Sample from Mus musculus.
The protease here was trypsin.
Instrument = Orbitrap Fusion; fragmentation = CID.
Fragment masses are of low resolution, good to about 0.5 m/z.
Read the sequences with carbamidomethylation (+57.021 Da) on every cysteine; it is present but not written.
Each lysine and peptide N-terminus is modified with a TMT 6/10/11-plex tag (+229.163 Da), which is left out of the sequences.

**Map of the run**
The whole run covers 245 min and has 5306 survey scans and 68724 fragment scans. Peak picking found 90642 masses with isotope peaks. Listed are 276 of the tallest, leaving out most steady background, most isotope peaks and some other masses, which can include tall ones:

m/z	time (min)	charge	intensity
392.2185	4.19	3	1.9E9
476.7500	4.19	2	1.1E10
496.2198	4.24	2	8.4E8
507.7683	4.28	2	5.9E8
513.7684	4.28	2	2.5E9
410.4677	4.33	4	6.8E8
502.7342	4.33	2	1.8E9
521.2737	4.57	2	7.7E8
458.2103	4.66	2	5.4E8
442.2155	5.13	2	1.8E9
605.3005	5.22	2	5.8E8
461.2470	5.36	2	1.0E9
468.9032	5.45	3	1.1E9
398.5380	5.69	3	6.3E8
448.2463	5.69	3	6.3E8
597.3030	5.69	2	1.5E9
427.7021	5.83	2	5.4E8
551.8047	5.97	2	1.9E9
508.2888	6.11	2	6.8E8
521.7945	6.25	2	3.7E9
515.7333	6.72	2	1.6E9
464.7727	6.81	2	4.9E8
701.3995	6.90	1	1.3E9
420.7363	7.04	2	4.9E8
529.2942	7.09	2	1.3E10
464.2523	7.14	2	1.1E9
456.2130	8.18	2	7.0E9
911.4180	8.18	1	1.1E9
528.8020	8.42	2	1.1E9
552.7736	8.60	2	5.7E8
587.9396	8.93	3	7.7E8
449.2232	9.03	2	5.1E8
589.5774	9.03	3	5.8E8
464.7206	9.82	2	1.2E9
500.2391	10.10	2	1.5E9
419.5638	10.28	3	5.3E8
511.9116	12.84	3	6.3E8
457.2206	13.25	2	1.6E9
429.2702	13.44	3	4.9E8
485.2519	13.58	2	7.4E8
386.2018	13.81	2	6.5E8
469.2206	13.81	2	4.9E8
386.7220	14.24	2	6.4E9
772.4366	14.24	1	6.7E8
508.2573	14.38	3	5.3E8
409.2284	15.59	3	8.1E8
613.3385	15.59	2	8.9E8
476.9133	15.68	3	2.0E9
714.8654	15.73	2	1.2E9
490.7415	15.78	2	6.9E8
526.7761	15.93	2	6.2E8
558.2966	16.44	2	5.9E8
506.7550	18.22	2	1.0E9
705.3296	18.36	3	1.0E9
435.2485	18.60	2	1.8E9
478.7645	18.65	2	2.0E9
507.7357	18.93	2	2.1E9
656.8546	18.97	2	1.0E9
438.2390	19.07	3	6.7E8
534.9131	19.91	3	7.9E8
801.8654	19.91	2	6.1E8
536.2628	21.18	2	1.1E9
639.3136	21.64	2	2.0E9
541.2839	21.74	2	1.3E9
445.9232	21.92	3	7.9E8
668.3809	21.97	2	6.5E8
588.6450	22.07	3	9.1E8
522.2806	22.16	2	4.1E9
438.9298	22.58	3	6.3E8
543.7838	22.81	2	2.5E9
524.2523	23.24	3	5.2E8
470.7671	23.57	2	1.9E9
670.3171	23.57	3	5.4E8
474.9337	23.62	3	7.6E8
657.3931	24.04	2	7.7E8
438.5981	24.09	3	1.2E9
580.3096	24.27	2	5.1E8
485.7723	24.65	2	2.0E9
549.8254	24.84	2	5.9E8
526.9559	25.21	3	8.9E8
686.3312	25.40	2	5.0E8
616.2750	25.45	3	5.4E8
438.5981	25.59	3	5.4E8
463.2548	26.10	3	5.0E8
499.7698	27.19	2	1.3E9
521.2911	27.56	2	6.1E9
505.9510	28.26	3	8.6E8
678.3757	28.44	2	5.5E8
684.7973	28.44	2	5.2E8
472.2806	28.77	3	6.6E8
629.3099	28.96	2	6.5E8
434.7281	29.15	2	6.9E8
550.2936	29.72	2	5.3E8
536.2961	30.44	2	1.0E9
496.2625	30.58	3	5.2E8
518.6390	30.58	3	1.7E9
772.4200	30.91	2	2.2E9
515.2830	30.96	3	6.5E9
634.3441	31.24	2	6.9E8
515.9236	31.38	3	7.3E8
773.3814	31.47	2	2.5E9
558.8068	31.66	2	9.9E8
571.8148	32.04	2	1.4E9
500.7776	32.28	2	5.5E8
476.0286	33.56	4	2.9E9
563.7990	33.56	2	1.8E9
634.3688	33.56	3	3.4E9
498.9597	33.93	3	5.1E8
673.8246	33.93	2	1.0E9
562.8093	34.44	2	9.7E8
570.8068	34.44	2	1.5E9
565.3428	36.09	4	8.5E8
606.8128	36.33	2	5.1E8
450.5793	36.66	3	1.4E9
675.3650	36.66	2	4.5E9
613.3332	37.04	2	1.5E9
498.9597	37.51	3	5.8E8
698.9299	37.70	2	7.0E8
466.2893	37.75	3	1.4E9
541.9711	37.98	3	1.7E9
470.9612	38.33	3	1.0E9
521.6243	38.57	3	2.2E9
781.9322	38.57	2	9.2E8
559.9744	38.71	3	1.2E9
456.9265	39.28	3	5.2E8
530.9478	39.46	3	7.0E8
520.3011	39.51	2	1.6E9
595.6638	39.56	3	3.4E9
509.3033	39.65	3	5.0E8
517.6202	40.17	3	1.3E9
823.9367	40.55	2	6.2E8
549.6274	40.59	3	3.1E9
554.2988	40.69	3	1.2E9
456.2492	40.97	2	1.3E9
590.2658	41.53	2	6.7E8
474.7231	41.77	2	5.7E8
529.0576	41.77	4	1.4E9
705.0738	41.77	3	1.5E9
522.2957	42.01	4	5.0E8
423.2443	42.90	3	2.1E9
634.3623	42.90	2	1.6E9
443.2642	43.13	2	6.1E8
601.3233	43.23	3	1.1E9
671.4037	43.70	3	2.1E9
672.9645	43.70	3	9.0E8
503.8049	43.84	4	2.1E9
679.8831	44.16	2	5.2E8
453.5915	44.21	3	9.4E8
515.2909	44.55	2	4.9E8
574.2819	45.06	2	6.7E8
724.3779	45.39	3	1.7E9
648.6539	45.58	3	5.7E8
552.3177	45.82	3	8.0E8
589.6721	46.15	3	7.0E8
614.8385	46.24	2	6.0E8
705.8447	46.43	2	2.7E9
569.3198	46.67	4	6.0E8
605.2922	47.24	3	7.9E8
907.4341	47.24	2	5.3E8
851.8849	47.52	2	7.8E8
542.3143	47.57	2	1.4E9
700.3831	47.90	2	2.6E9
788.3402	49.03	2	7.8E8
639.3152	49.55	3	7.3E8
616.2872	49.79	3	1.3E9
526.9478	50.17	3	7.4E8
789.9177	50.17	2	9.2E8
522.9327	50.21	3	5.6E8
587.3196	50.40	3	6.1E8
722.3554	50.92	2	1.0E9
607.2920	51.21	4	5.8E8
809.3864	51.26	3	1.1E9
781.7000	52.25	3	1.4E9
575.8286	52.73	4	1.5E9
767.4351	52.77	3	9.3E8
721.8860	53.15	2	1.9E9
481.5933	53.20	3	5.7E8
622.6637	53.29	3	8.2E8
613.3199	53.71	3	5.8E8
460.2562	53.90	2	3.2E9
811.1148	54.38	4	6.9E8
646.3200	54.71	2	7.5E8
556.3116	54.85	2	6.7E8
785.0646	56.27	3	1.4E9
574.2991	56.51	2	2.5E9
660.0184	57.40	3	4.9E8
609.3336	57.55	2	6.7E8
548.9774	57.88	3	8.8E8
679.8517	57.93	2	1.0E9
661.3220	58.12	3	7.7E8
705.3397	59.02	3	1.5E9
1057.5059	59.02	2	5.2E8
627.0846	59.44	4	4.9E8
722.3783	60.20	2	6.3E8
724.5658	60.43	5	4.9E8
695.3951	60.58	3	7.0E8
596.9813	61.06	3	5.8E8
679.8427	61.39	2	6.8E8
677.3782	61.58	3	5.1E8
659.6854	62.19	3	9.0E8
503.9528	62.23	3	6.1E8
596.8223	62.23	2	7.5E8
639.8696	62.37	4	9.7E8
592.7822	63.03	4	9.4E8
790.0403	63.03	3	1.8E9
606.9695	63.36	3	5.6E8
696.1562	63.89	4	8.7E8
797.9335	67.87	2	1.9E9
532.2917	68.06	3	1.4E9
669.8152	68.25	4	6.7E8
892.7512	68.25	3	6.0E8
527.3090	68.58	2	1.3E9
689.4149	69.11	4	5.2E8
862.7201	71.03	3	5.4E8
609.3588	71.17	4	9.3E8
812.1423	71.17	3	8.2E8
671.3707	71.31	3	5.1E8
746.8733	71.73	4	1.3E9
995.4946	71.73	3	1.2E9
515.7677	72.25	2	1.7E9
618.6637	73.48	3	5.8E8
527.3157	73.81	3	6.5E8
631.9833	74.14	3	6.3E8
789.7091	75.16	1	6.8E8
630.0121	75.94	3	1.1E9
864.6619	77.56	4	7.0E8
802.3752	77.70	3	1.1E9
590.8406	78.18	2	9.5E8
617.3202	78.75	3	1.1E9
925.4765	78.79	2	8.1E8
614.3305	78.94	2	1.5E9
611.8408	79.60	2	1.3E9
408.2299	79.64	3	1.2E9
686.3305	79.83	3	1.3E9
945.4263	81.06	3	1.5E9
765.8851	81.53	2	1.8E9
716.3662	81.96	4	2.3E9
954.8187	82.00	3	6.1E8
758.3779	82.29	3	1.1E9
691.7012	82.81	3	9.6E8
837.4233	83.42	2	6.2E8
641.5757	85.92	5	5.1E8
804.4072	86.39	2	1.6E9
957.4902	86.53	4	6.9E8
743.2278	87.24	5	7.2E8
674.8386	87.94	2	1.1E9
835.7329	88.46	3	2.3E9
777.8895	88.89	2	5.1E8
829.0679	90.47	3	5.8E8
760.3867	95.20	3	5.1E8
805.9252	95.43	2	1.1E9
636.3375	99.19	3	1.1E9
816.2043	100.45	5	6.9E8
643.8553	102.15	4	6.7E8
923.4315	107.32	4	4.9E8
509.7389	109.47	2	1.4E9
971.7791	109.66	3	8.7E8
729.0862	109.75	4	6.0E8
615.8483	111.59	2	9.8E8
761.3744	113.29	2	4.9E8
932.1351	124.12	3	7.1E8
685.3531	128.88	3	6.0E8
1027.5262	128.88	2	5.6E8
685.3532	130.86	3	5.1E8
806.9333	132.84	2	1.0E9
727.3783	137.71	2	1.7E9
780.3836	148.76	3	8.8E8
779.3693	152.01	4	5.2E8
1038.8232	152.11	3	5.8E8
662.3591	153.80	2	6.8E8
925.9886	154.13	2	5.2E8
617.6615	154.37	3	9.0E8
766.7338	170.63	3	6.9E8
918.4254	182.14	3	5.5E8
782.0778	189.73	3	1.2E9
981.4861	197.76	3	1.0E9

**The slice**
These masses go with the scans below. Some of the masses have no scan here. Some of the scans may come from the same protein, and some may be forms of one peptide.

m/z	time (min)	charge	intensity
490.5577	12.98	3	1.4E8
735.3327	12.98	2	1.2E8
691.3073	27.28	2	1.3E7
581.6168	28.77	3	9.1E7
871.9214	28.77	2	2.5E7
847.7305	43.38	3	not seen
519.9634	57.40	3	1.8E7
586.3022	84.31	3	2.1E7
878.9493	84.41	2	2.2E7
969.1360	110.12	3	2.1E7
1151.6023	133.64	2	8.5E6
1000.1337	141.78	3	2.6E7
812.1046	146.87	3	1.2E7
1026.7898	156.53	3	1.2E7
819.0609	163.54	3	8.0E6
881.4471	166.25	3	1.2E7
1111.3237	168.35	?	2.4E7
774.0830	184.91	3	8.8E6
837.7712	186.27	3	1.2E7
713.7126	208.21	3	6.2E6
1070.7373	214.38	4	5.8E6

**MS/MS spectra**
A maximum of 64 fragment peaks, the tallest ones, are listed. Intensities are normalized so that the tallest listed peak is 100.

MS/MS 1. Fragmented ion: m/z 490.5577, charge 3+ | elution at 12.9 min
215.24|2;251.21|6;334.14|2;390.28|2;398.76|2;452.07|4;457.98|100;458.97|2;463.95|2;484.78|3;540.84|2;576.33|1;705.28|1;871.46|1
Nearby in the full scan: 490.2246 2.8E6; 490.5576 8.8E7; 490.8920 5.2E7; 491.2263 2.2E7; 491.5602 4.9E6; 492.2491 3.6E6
Proposed sequence: RDPS[+79.9663]EGEASGR
ID confidence: 90%
Lower-ranked matches: nothing close
Source protein: Serine/threonine-protein kinase MARK1 (Mark1, Q8VHJ5)
Assigned peaks: {"y4": 390.28, "y6": 576.33, "y7": 705.28, "y9-H3PO4": 871.46, "b4-H3PO4(2+)": 334.14, "b5-H3PO4(2+)": 398.76, "prec-H3PO4(3+)": 457.98, "prec-H2O(3+)": 484.78}

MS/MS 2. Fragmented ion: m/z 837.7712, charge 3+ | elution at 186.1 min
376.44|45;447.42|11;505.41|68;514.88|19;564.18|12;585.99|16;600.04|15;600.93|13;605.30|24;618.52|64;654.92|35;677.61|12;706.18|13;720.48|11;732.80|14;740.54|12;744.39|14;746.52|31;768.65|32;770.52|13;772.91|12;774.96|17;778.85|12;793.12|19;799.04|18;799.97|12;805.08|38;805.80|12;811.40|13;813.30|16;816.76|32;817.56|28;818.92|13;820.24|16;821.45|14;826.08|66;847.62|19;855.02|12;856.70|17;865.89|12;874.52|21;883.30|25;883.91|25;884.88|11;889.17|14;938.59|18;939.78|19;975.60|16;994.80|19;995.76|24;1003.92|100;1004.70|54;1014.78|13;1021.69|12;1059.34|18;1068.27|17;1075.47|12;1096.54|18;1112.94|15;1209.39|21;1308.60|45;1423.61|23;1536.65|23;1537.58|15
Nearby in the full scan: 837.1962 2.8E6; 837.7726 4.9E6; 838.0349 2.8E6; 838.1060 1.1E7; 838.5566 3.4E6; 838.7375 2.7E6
Proposed sequence: GPETS[+79.9663]SLDLVDIQTQLEK
ID confidence: 40%
Lower-ranked matches: GPET[+79.9663]SSLDLVDIQTQLEK (30%); GPETSS[+79.9663]LDLVDIQTQLEK (25%)
Same sequence; the site is what is uncertain.
Source protein: PEX5-related protein (Pex5l, D3YYH0)
Assigned peaks for the first candidate: {"y1": 376.44, "y2": 505.41, "y3": 618.52, "y4": 746.52, "y5": 847.62, "y6": 975.60, "y13(2+)": 865.89, "y17(2+)": 1112.94, "b8": 1096.54, "b9": 1209.39, "b9(2+)": 605.30, "b10": 1308.60, "b10(2+)": 654.92, "b11": 1423.61, "b12": 1536.65, "b12(2+)": 768.65, "b14(2+)": 883.91, "b16(2+)": 1003.92, "b6-H3PO4": 770.52, "b14-H2O(2+)": 874.52, "b15-H2O(2+)": 938.59, "prec-H3PO4(3+)": 805.08, "b12 isotope": 1537.58}

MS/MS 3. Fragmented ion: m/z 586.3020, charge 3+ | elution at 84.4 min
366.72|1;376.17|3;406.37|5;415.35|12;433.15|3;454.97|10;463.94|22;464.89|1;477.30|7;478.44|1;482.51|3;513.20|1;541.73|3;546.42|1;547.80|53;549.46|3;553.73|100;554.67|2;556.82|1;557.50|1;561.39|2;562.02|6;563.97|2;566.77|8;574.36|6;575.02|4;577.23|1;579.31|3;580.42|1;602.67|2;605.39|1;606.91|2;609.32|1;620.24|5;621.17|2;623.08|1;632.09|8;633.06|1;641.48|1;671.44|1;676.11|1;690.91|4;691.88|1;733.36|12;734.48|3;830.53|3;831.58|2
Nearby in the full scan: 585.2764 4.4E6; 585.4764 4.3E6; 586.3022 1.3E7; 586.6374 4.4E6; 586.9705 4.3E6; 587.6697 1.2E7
Proposed sequence: EFTGS[+79.9663]PPPSATK
ID confidence: 90%
Lower-ranked matches: EFT[+79.9663]GSPPPSATK (10%)
Same sequence; the site is what is uncertain.
Source protein: TBC1 domain family member 5 (Tbc1d5, Q80XQ2)
Assigned peaks for the first candidate: {"y1": 376.17, "y2": 477.30, "y6(2+)": 415.35, "y7(2+)": 463.94, "y7-H2O(2+)": 454.97, "b5-H3PO4": 733.36, "b6-H3PO4": 830.53, "a3": 579.31, "prec-H3PO4(3+)": 553.73, "y2 isotope": 478.44, "b5-H3PO4 isotope": 734.48, "b6-H3PO4 isotope": 831.58}

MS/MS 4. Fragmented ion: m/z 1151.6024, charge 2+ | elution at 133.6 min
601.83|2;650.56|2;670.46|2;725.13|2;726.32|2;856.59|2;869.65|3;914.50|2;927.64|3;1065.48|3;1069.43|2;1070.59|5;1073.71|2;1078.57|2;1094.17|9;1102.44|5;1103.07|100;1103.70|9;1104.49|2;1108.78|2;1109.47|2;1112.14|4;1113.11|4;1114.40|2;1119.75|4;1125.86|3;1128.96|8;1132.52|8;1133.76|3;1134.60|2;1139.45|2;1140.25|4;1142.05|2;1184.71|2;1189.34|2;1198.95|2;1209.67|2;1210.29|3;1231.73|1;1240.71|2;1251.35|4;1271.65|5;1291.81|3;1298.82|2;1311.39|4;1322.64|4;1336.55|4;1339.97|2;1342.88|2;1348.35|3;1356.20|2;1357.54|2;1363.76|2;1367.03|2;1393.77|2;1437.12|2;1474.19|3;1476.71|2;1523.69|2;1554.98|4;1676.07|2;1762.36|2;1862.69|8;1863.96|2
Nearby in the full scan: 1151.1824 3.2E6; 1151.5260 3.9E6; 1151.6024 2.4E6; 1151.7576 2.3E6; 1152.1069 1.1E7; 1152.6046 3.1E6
Proposed sequence: AAASGPASASAPAAEILLT[+79.9663]PAR
ID confidence: 40%
Lower-ranked matches: AAASGPASAS[+79.9663]APAAEILLTPAR (5%); AAASGPAS[+79.9663]ASAPAAEILLTPAR (5%); AAAS[+79.9663]GPASASAPAAEILLTPAR (5%)
Same sequence; the site is what is uncertain.
Source protein: Integral membrane protein 2C (Itm2c, Q91VK4), if the peptide is right
Assigned peaks for the first candidate: {"y13-H3PO4": 1291.81, "prec-H3PO4(2+)": 1103.07}

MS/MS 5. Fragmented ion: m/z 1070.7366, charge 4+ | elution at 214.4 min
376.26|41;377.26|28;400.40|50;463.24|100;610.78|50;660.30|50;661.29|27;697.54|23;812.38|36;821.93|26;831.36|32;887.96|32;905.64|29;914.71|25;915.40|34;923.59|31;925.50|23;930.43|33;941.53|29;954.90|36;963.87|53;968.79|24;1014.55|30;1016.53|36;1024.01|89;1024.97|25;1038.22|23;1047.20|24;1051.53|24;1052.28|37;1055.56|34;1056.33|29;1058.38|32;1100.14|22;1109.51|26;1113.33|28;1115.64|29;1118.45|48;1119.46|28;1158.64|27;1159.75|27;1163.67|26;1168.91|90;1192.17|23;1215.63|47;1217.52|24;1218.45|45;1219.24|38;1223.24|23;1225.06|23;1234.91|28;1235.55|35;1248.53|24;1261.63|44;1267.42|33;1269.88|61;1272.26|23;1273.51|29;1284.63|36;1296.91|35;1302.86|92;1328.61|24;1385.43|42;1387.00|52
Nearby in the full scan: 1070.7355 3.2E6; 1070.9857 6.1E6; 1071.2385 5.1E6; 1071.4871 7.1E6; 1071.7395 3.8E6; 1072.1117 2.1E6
Proposed sequence: GLPYGGS[+79.9663]CGGGIDGGGSSVTTSGEFSNDITELEDSFSK
ID confidence: 25%
Lower-ranked matches: GLPYGGSCGGGIDGGGS[+79.9663]SVTTSGEFSNDITELEDSFSK (15%); GLPYGGSCGGGIDGGGSS[+79.9663]VTTSGEFSNDITELEDSFSK (10%); GLPYGGSCGGGIDGGGSSVT[+79.9663]TSGEFSNDITELEDSFSK (10%)
Same sequence; the site is what is uncertain.
Source protein: IQ motif and SEC7 domain-containing protein 2 (Iqsec2, Q5DU25), if the peptide is right
Assigned peaks for the first candidate: {"y1": 376.26, "y2": 463.24, "y4": 697.54, "y5": 812.38, "y9": 1284.63, "y19(2+)": 1168.91, "y20(2+)": 1218.45, "y21(2+)": 1261.63, "b2": 400.40, "b4": 660.30, "b9": 1158.64, "b10": 1215.63, "b12": 1385.43, "b20-H2O(2+)": 1014.55, "b25-H3PO4(2+)": 1234.91, "y6 or b7": 941.53, "b4 isotope": 661.29}

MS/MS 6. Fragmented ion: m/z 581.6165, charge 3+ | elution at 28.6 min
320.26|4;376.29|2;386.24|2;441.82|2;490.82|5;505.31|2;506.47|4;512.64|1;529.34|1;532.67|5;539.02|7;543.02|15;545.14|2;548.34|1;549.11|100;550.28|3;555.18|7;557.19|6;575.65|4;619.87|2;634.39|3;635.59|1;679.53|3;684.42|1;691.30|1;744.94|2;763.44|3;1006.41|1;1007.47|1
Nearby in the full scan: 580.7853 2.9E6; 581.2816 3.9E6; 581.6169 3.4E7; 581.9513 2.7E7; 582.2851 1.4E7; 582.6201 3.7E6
Proposed sequence: RPSS[+79.9663]GGEEEEK
ID confidence: 55%
Lower-ranked matches: RPS[+79.9663]SGGEEEEK (40%)
Same sequence; the site is what is uncertain.
Source protein: Cell cycle and apoptosis regulator protein 2 (Ccar2, Q8VDP4)
Assigned peaks for the first candidate: {"y1": 376.29, "y2": 505.31, "y3": 634.39, "y4": 763.44, "y10(2+)": 679.53, "b1": 386.24, "b7(2+)": 490.82, "b8(2+)": 555.18, "b9(2+)": 619.87, "b4-H3PO4(2+)": 320.26, "b7-H3PO4(2+)": 441.82, "b8-H3PO4(2+)": 506.47, "prec-H3PO4(3+)": 549.11, "prec-H2O(3+)": 575.65}

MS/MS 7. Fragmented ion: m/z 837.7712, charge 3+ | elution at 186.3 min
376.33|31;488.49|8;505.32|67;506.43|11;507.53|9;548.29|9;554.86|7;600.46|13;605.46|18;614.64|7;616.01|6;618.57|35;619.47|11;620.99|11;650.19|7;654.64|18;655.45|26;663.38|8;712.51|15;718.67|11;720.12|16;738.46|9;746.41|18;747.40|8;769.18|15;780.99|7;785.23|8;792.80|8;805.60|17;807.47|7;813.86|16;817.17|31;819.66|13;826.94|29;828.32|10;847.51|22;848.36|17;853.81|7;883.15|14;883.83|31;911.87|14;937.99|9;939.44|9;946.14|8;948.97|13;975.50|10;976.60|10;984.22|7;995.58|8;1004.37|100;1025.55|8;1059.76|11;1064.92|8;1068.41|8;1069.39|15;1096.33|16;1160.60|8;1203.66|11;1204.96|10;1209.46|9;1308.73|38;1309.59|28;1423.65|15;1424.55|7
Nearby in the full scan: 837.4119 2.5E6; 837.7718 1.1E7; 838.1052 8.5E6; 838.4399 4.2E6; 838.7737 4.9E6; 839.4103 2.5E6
Proposed sequence: GPETS[+79.9663]SLDLVDIQTQLEK
ID confidence: 45%
Lower-ranked matches: GPETSS[+79.9663]LDLVDIQTQLEK (40%); GPET[+79.9663]SSLDLVDIQTQLEK (15%)
Same sequence; the site is what is uncertain.
Source protein: PEX5-related protein (Pex5l, D3YYH0)
Assigned peaks for the first candidate: {"y1": 376.33, "y2": 505.32, "y3": 618.57, "y4": 746.41, "y5": 847.51, "y6": 975.50, "y8": 1203.66, "y16(2+)": 1064.92, "b8": 1096.33, "b9": 1209.46, "b9(2+)": 605.46, "b10": 1308.73, "b11": 1423.65, "b11(2+)": 712.51, "b12(2+)": 769.18, "b14(2+)": 883.83, "b16(2+)": 1004.37, "y3-H2O": 600.46, "b11-H3PO4(2+)": 663.38, "b12-H3PO4(2+)": 720.12, "b17-H2O(2+)": 1059.76, "y2 isotope": 506.43, "y3 isotope": 619.47, "y4 isotope": 747.40, "b10 isotope": 1309.59, "b11 isotope": 1424.55}

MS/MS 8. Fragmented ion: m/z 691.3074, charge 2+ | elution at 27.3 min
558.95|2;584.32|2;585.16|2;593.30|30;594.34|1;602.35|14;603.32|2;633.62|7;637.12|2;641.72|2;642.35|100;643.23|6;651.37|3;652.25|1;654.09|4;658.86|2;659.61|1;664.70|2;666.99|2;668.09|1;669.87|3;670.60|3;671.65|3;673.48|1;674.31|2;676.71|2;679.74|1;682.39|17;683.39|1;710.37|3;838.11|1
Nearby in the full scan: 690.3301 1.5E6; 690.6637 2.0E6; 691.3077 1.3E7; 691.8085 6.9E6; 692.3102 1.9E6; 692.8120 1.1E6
Proposed sequence: LRSSAS[+79.9663]ES[+79.9663]R
ID confidence: 25%
Lower-ranked matches: LRS[+79.9663]SASES[+79.9663]R (10%); LRS[+79.9663]SAS[+79.9663]ESR (5%); LRSS[+79.9663]ASES[+79.9663]R (5%)
Same sequence; the site is what is uncertain.
Source protein: IQ motif and SEC7 domain-containing protein 2 (Iqsec2, Q5DU25), if the peptide is right
Assigned peaks for the first candidate: {"prec-H3PO4(2+)": 642.35, "prec-H2O(2+)": 682.39}

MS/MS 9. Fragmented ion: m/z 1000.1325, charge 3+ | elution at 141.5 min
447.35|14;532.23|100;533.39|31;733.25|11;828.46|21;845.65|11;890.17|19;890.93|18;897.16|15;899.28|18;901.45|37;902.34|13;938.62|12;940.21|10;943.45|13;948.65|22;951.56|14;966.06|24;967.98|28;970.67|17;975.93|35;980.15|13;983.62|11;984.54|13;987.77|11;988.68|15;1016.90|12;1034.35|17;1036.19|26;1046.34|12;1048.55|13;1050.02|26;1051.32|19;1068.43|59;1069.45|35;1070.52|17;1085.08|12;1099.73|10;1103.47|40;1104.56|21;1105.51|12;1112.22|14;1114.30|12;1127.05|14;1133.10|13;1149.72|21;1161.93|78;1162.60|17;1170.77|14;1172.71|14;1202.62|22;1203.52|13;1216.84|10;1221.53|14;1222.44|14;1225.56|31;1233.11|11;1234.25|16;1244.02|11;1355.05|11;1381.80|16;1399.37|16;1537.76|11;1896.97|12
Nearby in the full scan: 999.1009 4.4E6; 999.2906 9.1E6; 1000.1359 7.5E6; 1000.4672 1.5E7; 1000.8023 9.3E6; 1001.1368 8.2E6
Proposed sequence: TVS[+79.9663]VEGDAPGSDLSTAVDSPGSQPPYR
ID confidence: 65%
Lower-ranked matches: T[+79.9663]VSVEGDAPGSDLSTAVDSPGSQPPYR (20%)
Same sequence; the site is what is uncertain.
Source protein: a variant or close relative of IQ motif and SEC7 domain-containing protein 2 (Iqsec2, Q5DU25)
Assigned peaks for the first candidate: {"y4": 532.23, "y8": 901.45, "y10": 1103.47, "y11": 1202.62, "y16(2+)": 845.65, "y19(2+)": 966.06, "b8": 1068.43, "b13": 1537.76, "b17(2+)": 948.65, "b23(2+)": 1234.25, "y4 isotope": 533.39, "y8 isotope": 902.34, "b8 isotope": 1069.45, "y10 isotope": 1104.56, "y11 isotope": 1203.52}

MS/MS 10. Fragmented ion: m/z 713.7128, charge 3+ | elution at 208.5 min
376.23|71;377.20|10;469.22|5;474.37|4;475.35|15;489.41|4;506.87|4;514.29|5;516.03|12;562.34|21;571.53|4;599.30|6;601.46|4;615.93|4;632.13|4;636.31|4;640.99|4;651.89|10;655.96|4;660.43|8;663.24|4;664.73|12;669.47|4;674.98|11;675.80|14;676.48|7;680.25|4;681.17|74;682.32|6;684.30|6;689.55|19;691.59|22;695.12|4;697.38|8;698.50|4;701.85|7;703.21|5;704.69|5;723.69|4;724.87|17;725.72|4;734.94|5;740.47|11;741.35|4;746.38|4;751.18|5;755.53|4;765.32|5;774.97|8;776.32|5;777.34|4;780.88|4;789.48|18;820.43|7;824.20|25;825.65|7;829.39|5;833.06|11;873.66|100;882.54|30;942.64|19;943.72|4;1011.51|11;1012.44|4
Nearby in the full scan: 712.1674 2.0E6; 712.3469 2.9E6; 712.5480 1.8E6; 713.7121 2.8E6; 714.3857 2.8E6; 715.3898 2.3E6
Proposed sequence: ELEDLLS[+79.9663]PLEESVK
ID confidence: 99%
Lower-ranked matches: nothing close
Source protein: Nuclear pore glycoprotein p62 (Nup62, Q63850)
Assigned peaks: {"y1": 376.23, "y2": 475.35, "y3": 562.34, "y4": 691.59, "y5": 820.43, "y7(2+)": 516.03, "y8(2+)": 599.30, "y9(2+)": 655.96, "b3": 601.46, "b5": 829.39, "b6": 942.64, "b10(2+)": 724.87, "b11(2+)": 789.48, "b12(2+)": 833.06, "b7-H3PO4": 1011.51, "b10-H3PO4(2+)": 675.80, "b11-H3PO4(2+)": 740.47, "b13-H2O(2+)": 873.66, "prec-H3PO4(3+)": 681.17, "y1 isotope": 377.20, "b6 isotope": 943.72, "b7-H3PO4 isotope": 1012.44}

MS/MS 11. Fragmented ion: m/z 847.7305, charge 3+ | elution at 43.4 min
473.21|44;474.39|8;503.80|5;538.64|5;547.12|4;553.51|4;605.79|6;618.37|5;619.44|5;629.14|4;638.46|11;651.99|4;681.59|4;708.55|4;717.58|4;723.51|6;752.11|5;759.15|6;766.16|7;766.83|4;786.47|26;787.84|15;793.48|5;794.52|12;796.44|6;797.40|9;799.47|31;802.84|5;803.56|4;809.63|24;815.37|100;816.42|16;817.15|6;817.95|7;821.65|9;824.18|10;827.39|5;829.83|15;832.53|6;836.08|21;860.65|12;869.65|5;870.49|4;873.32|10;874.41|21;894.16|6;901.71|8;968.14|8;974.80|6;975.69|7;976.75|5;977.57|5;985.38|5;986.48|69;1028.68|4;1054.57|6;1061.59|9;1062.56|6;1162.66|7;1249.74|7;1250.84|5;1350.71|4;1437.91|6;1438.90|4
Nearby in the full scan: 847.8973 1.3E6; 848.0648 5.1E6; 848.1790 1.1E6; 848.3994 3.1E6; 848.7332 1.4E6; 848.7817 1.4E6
Proposed sequence: SSS[+79.9663]PGAGGGHSTSTSTSPATTLQR
ID confidence: 60%
Lower-ranked matches: S[+79.9663]SSPGAGGGHSTSTSTSPATTLQR (25%); SS[+79.9663]SPGAGGGHSTSTSTSPATTLQR (10%)
Same sequence; the site is what is uncertain.
Source protein: IQ motif and SEC7 domain-containing protein 2 (Iqsec2, Q5DU25)
Assigned peaks for the first candidate: {"y5": 618.37, "y7": 786.47, "y10": 1061.59, "y11": 1162.66, "y12": 1249.74, "y13": 1350.71, "y15(2+)": 787.84, "y21(2+)": 986.48, "b6": 796.44, "y17-H2O(2+)": 836.08, "b3-H3PO4": 473.21, "b10-H3PO4(2+)": 503.80, "b17-H3PO4(2+)": 829.83, "y18(2+) or y8": 873.32, "prec-H3PO4(3+)": 815.37, "b3-H3PO4 isotope": 474.39, "y10 isotope": 1062.56, "y12 isotope": 1250.84}

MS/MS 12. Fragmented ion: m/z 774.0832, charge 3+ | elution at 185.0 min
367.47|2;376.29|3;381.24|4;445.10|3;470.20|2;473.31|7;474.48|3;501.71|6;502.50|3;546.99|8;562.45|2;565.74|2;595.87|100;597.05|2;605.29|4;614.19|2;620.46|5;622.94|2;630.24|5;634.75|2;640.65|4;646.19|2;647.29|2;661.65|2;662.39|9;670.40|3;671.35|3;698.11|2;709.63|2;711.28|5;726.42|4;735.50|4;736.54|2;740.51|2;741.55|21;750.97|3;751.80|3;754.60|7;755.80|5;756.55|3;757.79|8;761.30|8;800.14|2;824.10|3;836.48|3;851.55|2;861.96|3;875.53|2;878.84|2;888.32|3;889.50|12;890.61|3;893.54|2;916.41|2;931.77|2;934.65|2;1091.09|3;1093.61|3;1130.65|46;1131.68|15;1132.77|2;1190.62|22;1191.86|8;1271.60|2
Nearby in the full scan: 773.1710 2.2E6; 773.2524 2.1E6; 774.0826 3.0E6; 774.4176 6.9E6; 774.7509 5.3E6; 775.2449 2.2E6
Proposed sequence: DLGFVQLQPPGDLAS[+79.9663]PK
ID confidence: 99%
Lower-ranked matches: nothing close
Source protein: Erythrocyte membrane protein band 4.1 like 1 (Epb41l1, E9PV14)
Assigned peaks: {"y1": 376.29, "y2": 473.31, "y4": 711.28, "y6(2+)": 470.20, "y8": 1093.61, "y9": 1190.62, "y9(2+)": 595.87, "b4": 662.39, "b6": 889.50, "b8": 1130.65, "y5-H3PO4": 726.42, "y9-H3PO4(2+)": 546.99, "b15-H3PO4(2+)": 875.53, "prec-H3PO4(3+)": 741.55, "y2 isotope": 474.48, "b6 isotope": 890.61, "b8 isotope": 1131.68}

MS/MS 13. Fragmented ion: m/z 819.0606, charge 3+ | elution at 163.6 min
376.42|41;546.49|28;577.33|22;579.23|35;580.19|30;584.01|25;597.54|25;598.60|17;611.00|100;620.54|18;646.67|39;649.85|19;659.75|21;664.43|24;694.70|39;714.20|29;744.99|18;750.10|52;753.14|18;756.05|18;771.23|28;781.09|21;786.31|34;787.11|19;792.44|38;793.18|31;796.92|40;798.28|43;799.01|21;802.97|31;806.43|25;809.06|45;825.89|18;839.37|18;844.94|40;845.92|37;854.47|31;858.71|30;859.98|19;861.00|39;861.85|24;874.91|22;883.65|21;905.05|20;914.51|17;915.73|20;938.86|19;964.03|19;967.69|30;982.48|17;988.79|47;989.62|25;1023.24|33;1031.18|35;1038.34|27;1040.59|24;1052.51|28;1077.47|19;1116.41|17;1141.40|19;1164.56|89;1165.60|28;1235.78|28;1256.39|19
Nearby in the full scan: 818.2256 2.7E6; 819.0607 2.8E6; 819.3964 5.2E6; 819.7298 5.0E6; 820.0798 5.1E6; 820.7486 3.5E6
Proposed sequence: SLPS[+79.9663]HMEEAPNVFQLYQR
ID confidence: 85%
Lower-ranked matches: S[+79.9663]LPSHMEEAPNVFQLYQR (10%)
Same sequence; the site is what is uncertain.
Source protein: Vacuolar protein sorting 13D (Vps13d, B1ART2)
Assigned peaks for the first candidate: {"y4": 579.23, "y6": 854.47, "y9": 1164.56, "y10": 1235.78, "b7(2+)": 546.49, "b8(2+)": 611.00, "b9(2+)": 646.67, "b10(2+)": 694.70, "b13(2+)": 874.91, "b14(2+)": 938.86, "b16(2+)": 1077.47, "b17(2+)": 1141.40, "b9-H3PO4(2+)": 597.54, "b13-H3PO4(2+)": 825.89, "prec-H3PO4(3+)": 786.31, "y9 isotope": 1165.60}

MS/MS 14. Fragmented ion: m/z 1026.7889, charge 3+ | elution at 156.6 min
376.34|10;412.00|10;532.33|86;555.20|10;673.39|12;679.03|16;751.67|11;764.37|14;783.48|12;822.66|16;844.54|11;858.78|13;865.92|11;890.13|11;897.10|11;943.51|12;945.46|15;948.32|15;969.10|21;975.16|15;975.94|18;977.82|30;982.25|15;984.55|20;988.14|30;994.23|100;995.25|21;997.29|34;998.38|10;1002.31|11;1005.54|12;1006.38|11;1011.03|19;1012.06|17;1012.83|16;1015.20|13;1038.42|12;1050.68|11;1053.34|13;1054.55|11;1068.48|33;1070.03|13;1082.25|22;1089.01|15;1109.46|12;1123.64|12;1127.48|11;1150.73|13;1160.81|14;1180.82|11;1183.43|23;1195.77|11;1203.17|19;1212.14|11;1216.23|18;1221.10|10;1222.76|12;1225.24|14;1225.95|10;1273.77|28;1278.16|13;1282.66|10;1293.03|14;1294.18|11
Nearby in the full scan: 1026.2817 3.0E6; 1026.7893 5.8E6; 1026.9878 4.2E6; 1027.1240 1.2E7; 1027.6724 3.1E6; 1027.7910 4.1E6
Proposed sequence: TVS[+79.9663]VEGDAPGSDLSTAVDS[+79.9663]PGSQPPYR
ID confidence: 20%
Lower-ranked matches: T[+79.9663]VSVEGDAPGSDLSTAVDS[+79.9663]PGSQPPYR (10%); TVSVEGDAPGS[+79.9663]DLSTAVDS[+79.9663]PGSQPPYR (10%); TVSVEGDAPGSDLS[+79.9663]TAVDS[+79.9663]PGSQPPYR (10%)
Same sequence; the site is what is uncertain.
Source protein: a variant or close relative of IQ motif and SEC7 domain-containing protein 2 (Iqsec2, Q5DU25), if the peptide is right
Assigned peaks for the first candidate: {"y4": 532.33, "y10": 1183.43, "y11": 1282.66, "y22(2+)": 1127.48, "y13-H3PO4(2+)": 679.03, "b20-H3PO4(2+)": 1089.01, "b23-H3PO4(2+)": 1225.24, "b24-H3PO4(2+)": 1273.77, "b7 or b18-H2O(2+)": 997.29, "y9 or b8": 1068.48, "prec-H3PO4(3+)": 994.23}

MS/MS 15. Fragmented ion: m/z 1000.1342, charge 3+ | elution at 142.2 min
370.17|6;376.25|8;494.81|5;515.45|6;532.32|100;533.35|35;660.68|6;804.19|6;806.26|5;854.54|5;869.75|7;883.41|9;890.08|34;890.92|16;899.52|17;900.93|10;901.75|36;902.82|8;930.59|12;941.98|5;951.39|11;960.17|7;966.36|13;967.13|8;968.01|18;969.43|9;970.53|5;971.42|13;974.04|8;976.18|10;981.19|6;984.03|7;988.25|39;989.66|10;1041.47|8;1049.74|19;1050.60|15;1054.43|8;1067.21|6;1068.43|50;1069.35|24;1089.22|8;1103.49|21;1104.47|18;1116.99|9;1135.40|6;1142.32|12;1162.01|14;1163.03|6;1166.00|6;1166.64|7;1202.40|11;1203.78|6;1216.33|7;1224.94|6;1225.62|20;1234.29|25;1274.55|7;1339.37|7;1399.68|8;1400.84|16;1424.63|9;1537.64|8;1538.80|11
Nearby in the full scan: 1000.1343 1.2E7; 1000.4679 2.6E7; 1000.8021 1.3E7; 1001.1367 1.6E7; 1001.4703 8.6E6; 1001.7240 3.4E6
Proposed sequence: TVS[+79.9663]VEGDAPGSDLSTAVDSPGSQPPYR
ID confidence: 65%
Lower-ranked matches: T[+79.9663]VSVEGDAPGSDLSTAVDSPGSQPPYR (25%)
Same sequence; the site is what is uncertain.
Source protein: a variant or close relative of IQ motif and SEC7 domain-containing protein 2 (Iqsec2, Q5DU25)
Assigned peaks for the first candidate: {"y4": 532.32, "y8": 901.75, "y9": 988.25, "y9(2+)": 494.81, "y10": 1103.49, "y11": 1202.40, "y19(2+)": 966.36, "b8": 1068.43, "b12": 1424.63, "b13": 1537.64, "b23(2+)": 1234.29, "y8-H2O": 883.41, "y9-NH3": 971.42, "b16-H2O(2+)": 890.08, "b20-H2O(2+)": 1089.22, "b23-H2O(2+)": 1224.94, "a7": 969.43, "y4 isotope": 533.35, "y8 isotope": 902.82, "b8 isotope": 1069.35, "y10 isotope": 1104.47}

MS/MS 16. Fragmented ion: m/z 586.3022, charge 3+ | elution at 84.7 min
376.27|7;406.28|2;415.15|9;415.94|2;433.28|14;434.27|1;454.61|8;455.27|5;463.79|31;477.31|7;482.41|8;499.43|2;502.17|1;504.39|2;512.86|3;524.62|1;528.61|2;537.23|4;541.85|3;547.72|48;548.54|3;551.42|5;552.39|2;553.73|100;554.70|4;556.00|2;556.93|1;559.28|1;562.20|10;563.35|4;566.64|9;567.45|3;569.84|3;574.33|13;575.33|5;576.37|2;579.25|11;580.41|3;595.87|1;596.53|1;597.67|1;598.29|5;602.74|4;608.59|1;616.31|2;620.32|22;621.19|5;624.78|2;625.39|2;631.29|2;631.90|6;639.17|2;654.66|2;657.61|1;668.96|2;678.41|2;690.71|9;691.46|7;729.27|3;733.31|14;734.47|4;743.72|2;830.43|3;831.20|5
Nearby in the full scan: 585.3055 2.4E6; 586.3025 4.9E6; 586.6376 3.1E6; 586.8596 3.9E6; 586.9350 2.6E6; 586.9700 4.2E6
The same precursor as scan 3 and at about the same time. The peaks in common include scan 3's y1, y2, y6(2+) and y7(2+).
Proposed sequence: EFTGS[+79.9663]PPPSATK
ID confidence: 75%
Lower-ranked matches: EFT[+79.9663]GSPPPSATK (15%)
Same sequence; the site is what is uncertain.
Source protein: TBC1 domain family member 5 (Tbc1d5, Q80XQ2)
Assigned peaks for the first candidate: {"y1": 376.27, "y2": 477.31, "y6(2+)": 415.15, "y7(2+)": 463.79, "y8(2+)": 547.72, "b5": 831.20, "b8(2+)": 562.20, "b5-H3PO4": 733.31, "b6-H3PO4": 830.43, "a3": 579.25, "prec-H3PO4(3+)": 553.73, "b5-H3PO4 isotope": 734.47}

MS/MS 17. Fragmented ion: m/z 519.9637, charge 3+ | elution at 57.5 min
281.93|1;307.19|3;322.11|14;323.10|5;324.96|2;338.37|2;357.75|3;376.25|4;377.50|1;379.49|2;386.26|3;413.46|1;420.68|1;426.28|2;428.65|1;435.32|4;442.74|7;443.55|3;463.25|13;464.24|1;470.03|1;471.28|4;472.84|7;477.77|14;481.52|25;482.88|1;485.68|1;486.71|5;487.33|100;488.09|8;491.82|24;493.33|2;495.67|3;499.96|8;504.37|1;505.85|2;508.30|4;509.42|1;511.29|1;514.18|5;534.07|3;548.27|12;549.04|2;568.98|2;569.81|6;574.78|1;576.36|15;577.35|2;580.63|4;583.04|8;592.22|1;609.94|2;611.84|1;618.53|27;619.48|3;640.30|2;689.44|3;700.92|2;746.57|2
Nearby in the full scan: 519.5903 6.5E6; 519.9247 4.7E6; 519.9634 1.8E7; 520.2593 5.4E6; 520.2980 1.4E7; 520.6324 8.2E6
Proposed sequence: RGTS[+79.9663]TGIISK
ID confidence: 55%
Lower-ranked matches: RGT[+79.9663]STGIISK (25%); RGTST[+79.9663]GIISK (15%)
Same sequence; the site is what is uncertain.
Source protein: Serine/threonine-protein kinase MARK1 (Mark1, Q8VHJ5)
Assigned peaks for the first candidate: {"y1": 376.25, "y2": 463.25, "y3": 576.36, "y4": 689.44, "b6(2+)": 435.32, "b7(2+)": 491.82, "b8(2+)": 548.27, "b4-H3PO4(2+)": 307.19, "b5-H3PO4(2+)": 357.75, "b7-H3PO4(2+)": 442.74, "b9-H2O(2+)": 583.04, "prec-H3PO4(3+)": 487.33, "y2 isotope": 464.24, "y3 isotope": 577.35}

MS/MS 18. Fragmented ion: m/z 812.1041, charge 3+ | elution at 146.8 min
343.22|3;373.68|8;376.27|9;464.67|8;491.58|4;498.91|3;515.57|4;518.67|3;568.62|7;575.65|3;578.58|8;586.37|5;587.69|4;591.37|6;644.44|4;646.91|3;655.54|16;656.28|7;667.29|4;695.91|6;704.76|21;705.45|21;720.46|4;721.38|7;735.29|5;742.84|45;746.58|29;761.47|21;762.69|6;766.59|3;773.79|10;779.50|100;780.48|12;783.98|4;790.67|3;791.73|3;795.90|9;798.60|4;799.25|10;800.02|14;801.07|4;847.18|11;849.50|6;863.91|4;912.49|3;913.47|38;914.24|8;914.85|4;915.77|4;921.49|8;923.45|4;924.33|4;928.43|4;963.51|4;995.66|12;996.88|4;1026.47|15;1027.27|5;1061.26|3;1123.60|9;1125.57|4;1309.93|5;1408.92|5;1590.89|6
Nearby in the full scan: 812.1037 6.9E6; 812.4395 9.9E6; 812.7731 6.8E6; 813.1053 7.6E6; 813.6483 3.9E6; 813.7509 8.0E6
Proposed sequence: LTAAGVGPVQGEVLS[+79.9663]PASDK
ID confidence: 99%
Lower-ranked matches: nothing close
Source protein: Erythrocyte membrane protein band 4.1 like 1 (Epb41l1, E9PV14)
Assigned peaks: {"y1": 376.27, "y3": 578.58, "y5": 746.58, "y6": 913.47, "y7": 1026.47, "y8": 1125.57, "y10(2+)": 656.28, "y11(2+)": 720.46, "y14(2+)": 847.18, "b1": 343.22, "b3": 515.57, "b4": 586.37, "b6": 742.84, "b9": 995.66, "b10": 1123.60, "b12": 1309.93, "b12(2+)": 655.54, "b13": 1408.92, "b13(2+)": 704.76, "y7-H3PO4": 928.43, "b13-H2O(2+)": 695.91, "b15-H3PO4": 1590.89, "b15-H3PO4(2+)": 795.90, "b18-H2O(2+)": 963.51, "prec-H3PO4(3+)": 779.50}

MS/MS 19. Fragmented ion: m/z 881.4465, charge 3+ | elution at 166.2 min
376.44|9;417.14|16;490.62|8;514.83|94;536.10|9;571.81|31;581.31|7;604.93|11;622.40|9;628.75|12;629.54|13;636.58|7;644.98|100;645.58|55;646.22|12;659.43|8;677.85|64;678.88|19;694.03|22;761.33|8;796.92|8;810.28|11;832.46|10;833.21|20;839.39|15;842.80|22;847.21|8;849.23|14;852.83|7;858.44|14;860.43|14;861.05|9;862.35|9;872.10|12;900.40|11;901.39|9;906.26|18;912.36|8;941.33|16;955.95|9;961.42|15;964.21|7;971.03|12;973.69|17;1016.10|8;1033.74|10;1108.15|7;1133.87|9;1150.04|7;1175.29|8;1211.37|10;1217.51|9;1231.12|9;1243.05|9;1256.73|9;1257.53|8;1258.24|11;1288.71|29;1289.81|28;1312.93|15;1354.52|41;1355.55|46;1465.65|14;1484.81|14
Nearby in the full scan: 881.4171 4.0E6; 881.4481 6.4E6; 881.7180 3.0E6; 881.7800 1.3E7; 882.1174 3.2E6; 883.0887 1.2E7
Proposed sequence: AAHLPLLTIEPPSDSS[+79.9663]VDLSDR
ID confidence: 50%
Lower-ranked matches: AAHLPLLTIEPPSDS[+79.9663]SVDLSDR (25%); AAHLPLLTIEPPSDSSVDLS[+79.9663]DR (10%)
Same sequence; the site is what is uncertain.
Source protein: IQ motif and SEC7 domain-containing protein 2 (Iqsec2, Q5DU25)
Assigned peaks for the first candidate: {"y11(2+)": 629.54, "y12": 1354.52, "y12(2+)": 677.85, "y16(2+)": 906.26, "b4": 622.40, "b6": 832.46, "b10": 1288.71, "b10(2+)": 644.98, "b19(2+)": 1133.87, "y8-H3PO4": 860.43, "y8-NH3": 941.33, "b10 isotope": 1289.81}

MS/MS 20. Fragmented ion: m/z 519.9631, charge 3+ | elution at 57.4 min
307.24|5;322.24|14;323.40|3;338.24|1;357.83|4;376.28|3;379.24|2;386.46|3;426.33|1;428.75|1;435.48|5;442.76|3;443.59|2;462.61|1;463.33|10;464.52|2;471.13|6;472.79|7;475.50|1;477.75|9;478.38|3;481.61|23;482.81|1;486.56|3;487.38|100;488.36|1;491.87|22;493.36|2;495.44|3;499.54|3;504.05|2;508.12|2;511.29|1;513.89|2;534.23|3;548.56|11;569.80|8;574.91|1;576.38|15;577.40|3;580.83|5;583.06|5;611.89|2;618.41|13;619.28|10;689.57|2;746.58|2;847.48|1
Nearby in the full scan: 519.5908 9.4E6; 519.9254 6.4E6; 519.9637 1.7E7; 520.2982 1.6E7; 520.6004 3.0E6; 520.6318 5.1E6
Proposed sequence: RGTS[+79.9663]TGIISK
ID confidence: 70%
Lower-ranked matches: RGT[+79.9663]STGIISK (25%)
Same sequence; the site is what is uncertain.
Source protein: Serine/threonine-protein kinase MARK1 (Mark1, Q8VHJ5)
Assigned peaks for the first candidate: {"y1": 376.28, "y2": 463.33, "y3": 576.38, "y4": 689.57, "y5": 746.58, "b6(2+)": 435.48, "b7(2+)": 491.87, "b8(2+)": 548.56, "b4-H3PO4(2+)": 307.24, "b5-H3PO4(2+)": 357.83, "b7-H3PO4(2+)": 442.76, "prec-H3PO4(3+)": 487.38, "y2 isotope": 464.52, "y3 isotope": 577.40}

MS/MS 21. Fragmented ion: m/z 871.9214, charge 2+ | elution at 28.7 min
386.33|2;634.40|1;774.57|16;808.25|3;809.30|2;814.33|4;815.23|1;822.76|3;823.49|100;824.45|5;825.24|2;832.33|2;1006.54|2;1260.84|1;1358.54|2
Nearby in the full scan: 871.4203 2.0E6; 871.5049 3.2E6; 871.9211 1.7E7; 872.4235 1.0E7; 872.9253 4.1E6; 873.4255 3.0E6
Proposed sequence: RPSS[+79.9663]GGEEEEK
ID confidence: 50%
Lower-ranked matches: RPS[+79.9663]SGGEEEEK (40%)
Same sequence; the site is what is uncertain.
Source protein: Cell cycle and apoptosis regulator protein 2 (Ccar2, Q8VDP4)
Assigned peaks for the first candidate: {"y3": 634.40, "b1": 386.33}

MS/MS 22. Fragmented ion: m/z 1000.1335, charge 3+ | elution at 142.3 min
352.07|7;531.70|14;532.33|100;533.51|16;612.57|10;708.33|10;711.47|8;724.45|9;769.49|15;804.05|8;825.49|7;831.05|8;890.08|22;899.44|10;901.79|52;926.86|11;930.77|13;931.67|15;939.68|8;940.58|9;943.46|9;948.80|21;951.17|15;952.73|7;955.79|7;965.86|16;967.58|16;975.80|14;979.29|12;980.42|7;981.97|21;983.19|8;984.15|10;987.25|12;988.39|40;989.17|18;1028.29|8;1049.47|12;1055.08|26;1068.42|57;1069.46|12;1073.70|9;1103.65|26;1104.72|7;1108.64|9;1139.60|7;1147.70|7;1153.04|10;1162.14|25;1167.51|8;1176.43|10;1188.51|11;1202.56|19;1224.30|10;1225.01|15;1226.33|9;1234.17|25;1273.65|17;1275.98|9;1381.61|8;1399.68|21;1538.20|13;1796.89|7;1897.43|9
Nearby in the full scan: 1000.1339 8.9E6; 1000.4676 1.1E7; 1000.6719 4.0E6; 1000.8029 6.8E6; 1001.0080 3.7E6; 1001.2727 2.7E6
Proposed sequence: TVS[+79.9663]VEGDAPGSDLSTAVDSPGSQPPYR
ID confidence: 55%
Lower-ranked matches: T[+79.9663]VSVEGDAPGSDLSTAVDSPGSQPPYR (35%)
Same sequence; the site is what is uncertain.
Source protein: a variant or close relative of IQ motif and SEC7 domain-containing protein 2 (Iqsec2, Q5DU25)
Assigned peaks for the first candidate: {"y4": 532.33, "y8": 901.79, "y9": 988.39, "y10": 1103.65, "y11": 1202.56, "y12": 1273.65, "y19(2+)": 965.86, "b5": 825.49, "b8": 1068.42, "b13(2+)": 769.49, "b16": 1796.89, "b17(2+)": 948.80, "b9-H2O": 1147.70, "b14-H2O(2+)": 804.05, "b16-H2O(2+)": 890.08, "b17-H2O(2+)": 939.68, "b23-H2O(2+)": 1225.01, "b19(2+) or b20-H3PO4(2+)": 1049.47, "prec-H3PO4(3+)": 967.58, "y4 isotope": 533.51, "b8 isotope": 1069.46, "y10 isotope": 1104.72}

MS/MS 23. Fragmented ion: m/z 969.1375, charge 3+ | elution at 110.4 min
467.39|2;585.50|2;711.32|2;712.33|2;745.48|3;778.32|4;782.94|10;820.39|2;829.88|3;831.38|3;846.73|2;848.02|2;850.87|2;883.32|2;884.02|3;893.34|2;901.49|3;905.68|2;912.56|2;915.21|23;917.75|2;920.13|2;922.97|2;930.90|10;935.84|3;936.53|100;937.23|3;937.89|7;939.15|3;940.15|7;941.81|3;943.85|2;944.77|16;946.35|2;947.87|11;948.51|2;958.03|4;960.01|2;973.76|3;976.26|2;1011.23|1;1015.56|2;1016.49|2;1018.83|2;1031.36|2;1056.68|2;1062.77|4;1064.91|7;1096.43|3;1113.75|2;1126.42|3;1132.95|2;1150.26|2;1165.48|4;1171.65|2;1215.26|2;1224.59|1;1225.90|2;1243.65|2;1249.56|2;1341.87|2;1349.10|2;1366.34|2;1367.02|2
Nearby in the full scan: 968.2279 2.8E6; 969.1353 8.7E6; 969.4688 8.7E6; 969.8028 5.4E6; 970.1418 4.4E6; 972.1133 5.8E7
Proposed sequence: AQNPAYFEGKPAS[+79.9663]LDEGAM[+15.9949]AGAR
ID confidence: 90%
Lower-ranked matches: nothing close
Source protein: IQ motif and SEC7 domain-containing protein 2 (Iqsec2, Q5DU25)
Assigned peaks: {"y8": 778.32, "b10(2+)": 782.94, "b11(2+)": 831.38, "b22(2+)": 1366.34, "b13-H3PO4(2+)": 901.49, "b14-H3PO4(2+)": 958.03, "prec-H3PO4(3+)": 936.53}

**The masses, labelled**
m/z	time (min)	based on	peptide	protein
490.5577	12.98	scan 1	RDPS[+79.9663]EGEASGR	Mark1
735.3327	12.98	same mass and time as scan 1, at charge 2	RDPS[+79.9663]EGEASGR	Mark1
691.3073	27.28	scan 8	LRSSAS[+79.9663]ES[+79.9663]R (only a guess)	Iqsec2, if the peptide is right
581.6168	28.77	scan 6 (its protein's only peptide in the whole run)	RPSS[+79.9663]GGEEEEK (site uncertain)	Ccar2 (rests on one peptide)
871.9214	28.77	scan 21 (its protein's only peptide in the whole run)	RPSS[+79.9663]GGEEEEK (site uncertain)	Ccar2 (rests on one peptide)
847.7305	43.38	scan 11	SSS[+79.9663]PGAGGGHSTSTSTSPATTLQR (site uncertain)	Iqsec2
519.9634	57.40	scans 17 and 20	RGTS[+79.9663]TGIISK (site uncertain)	Mark1
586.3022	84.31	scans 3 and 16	EFTGS[+79.9663]PPPSATK (site uncertain)	Tbc1d5
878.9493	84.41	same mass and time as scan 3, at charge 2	EFTGS[+79.9663]PPPSATK (site uncertain)	Tbc1d5
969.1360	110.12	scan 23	AQNPAYFEGKPAS[+79.9663]LDEGAM[+15.9949]AGAR	Iqsec2
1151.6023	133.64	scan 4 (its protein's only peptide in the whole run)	AAASGPASASAPAAEILLT[+79.9663]PAR (only a guess)	Itm2c, if the peptide is right (rests on one peptide)
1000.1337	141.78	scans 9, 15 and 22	TVS[+79.9663]VEGDAPGSDLSTAVDSPGSQPPYR (site uncertain)	a variant or close relative of Iqsec2
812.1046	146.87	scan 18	LTAAGVGPVQGEVLS[+79.9663]PASDK	Epb41l1
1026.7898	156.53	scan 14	TVS[+79.9663]VEGDAPGSDLSTAVDS[+79.9663]PGSQPPYR (only a guess)	a variant or close relative of Iqsec2, if the peptide is right
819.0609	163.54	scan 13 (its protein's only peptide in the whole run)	SLPS[+79.9663]HMEEAPNVFQLYQR (site uncertain)	Vps13d (rests on one peptide)
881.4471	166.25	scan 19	AAHLPLLTIEPPSDSS[+79.9663]VDLSDR (site uncertain)	Iqsec2
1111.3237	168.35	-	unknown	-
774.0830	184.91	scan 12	DLGFVQLQPPGDLAS[+79.9663]PK	Epb41l1
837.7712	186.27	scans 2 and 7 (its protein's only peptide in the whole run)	GPETS[+79.9663]SLDLVDIQTQLEK (site uncertain)	Pex5l (rests on one peptide)
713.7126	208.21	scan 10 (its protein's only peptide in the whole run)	ELEDLLS[+79.9663]PLEESVK	Nup62 (rests on one peptide)
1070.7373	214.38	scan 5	GLPYGGS[+79.9663]CGGGIDGGGSSVTTSGEFSNDITELEDSFSK (only a guess)	Iqsec2, if the peptide is right

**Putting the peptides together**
- Scans 1, 17 and 20: 2 peptides of Serine/threonine-protein kinase MARK1 (Mark1, Q8VHJ5). These scans cover residues 646-655 and 663-673 of its 795 residues.
- Scans 9, 11, 15, 19, 22 and 23: 4 peptides of IQ motif and SEC7 domain-containing protein 2 (Iqsec2, Q5DU25) or of its close relatives. Scans 5, 8 and 14 may belong here too.
- Scans 12 and 18: 2 peptides of Erythrocyte membrane protein band 4.1 like 1 (Epb41l1, E9PV14). These scans cover residues 699-718 and 1132-1148 of its 1556 residues.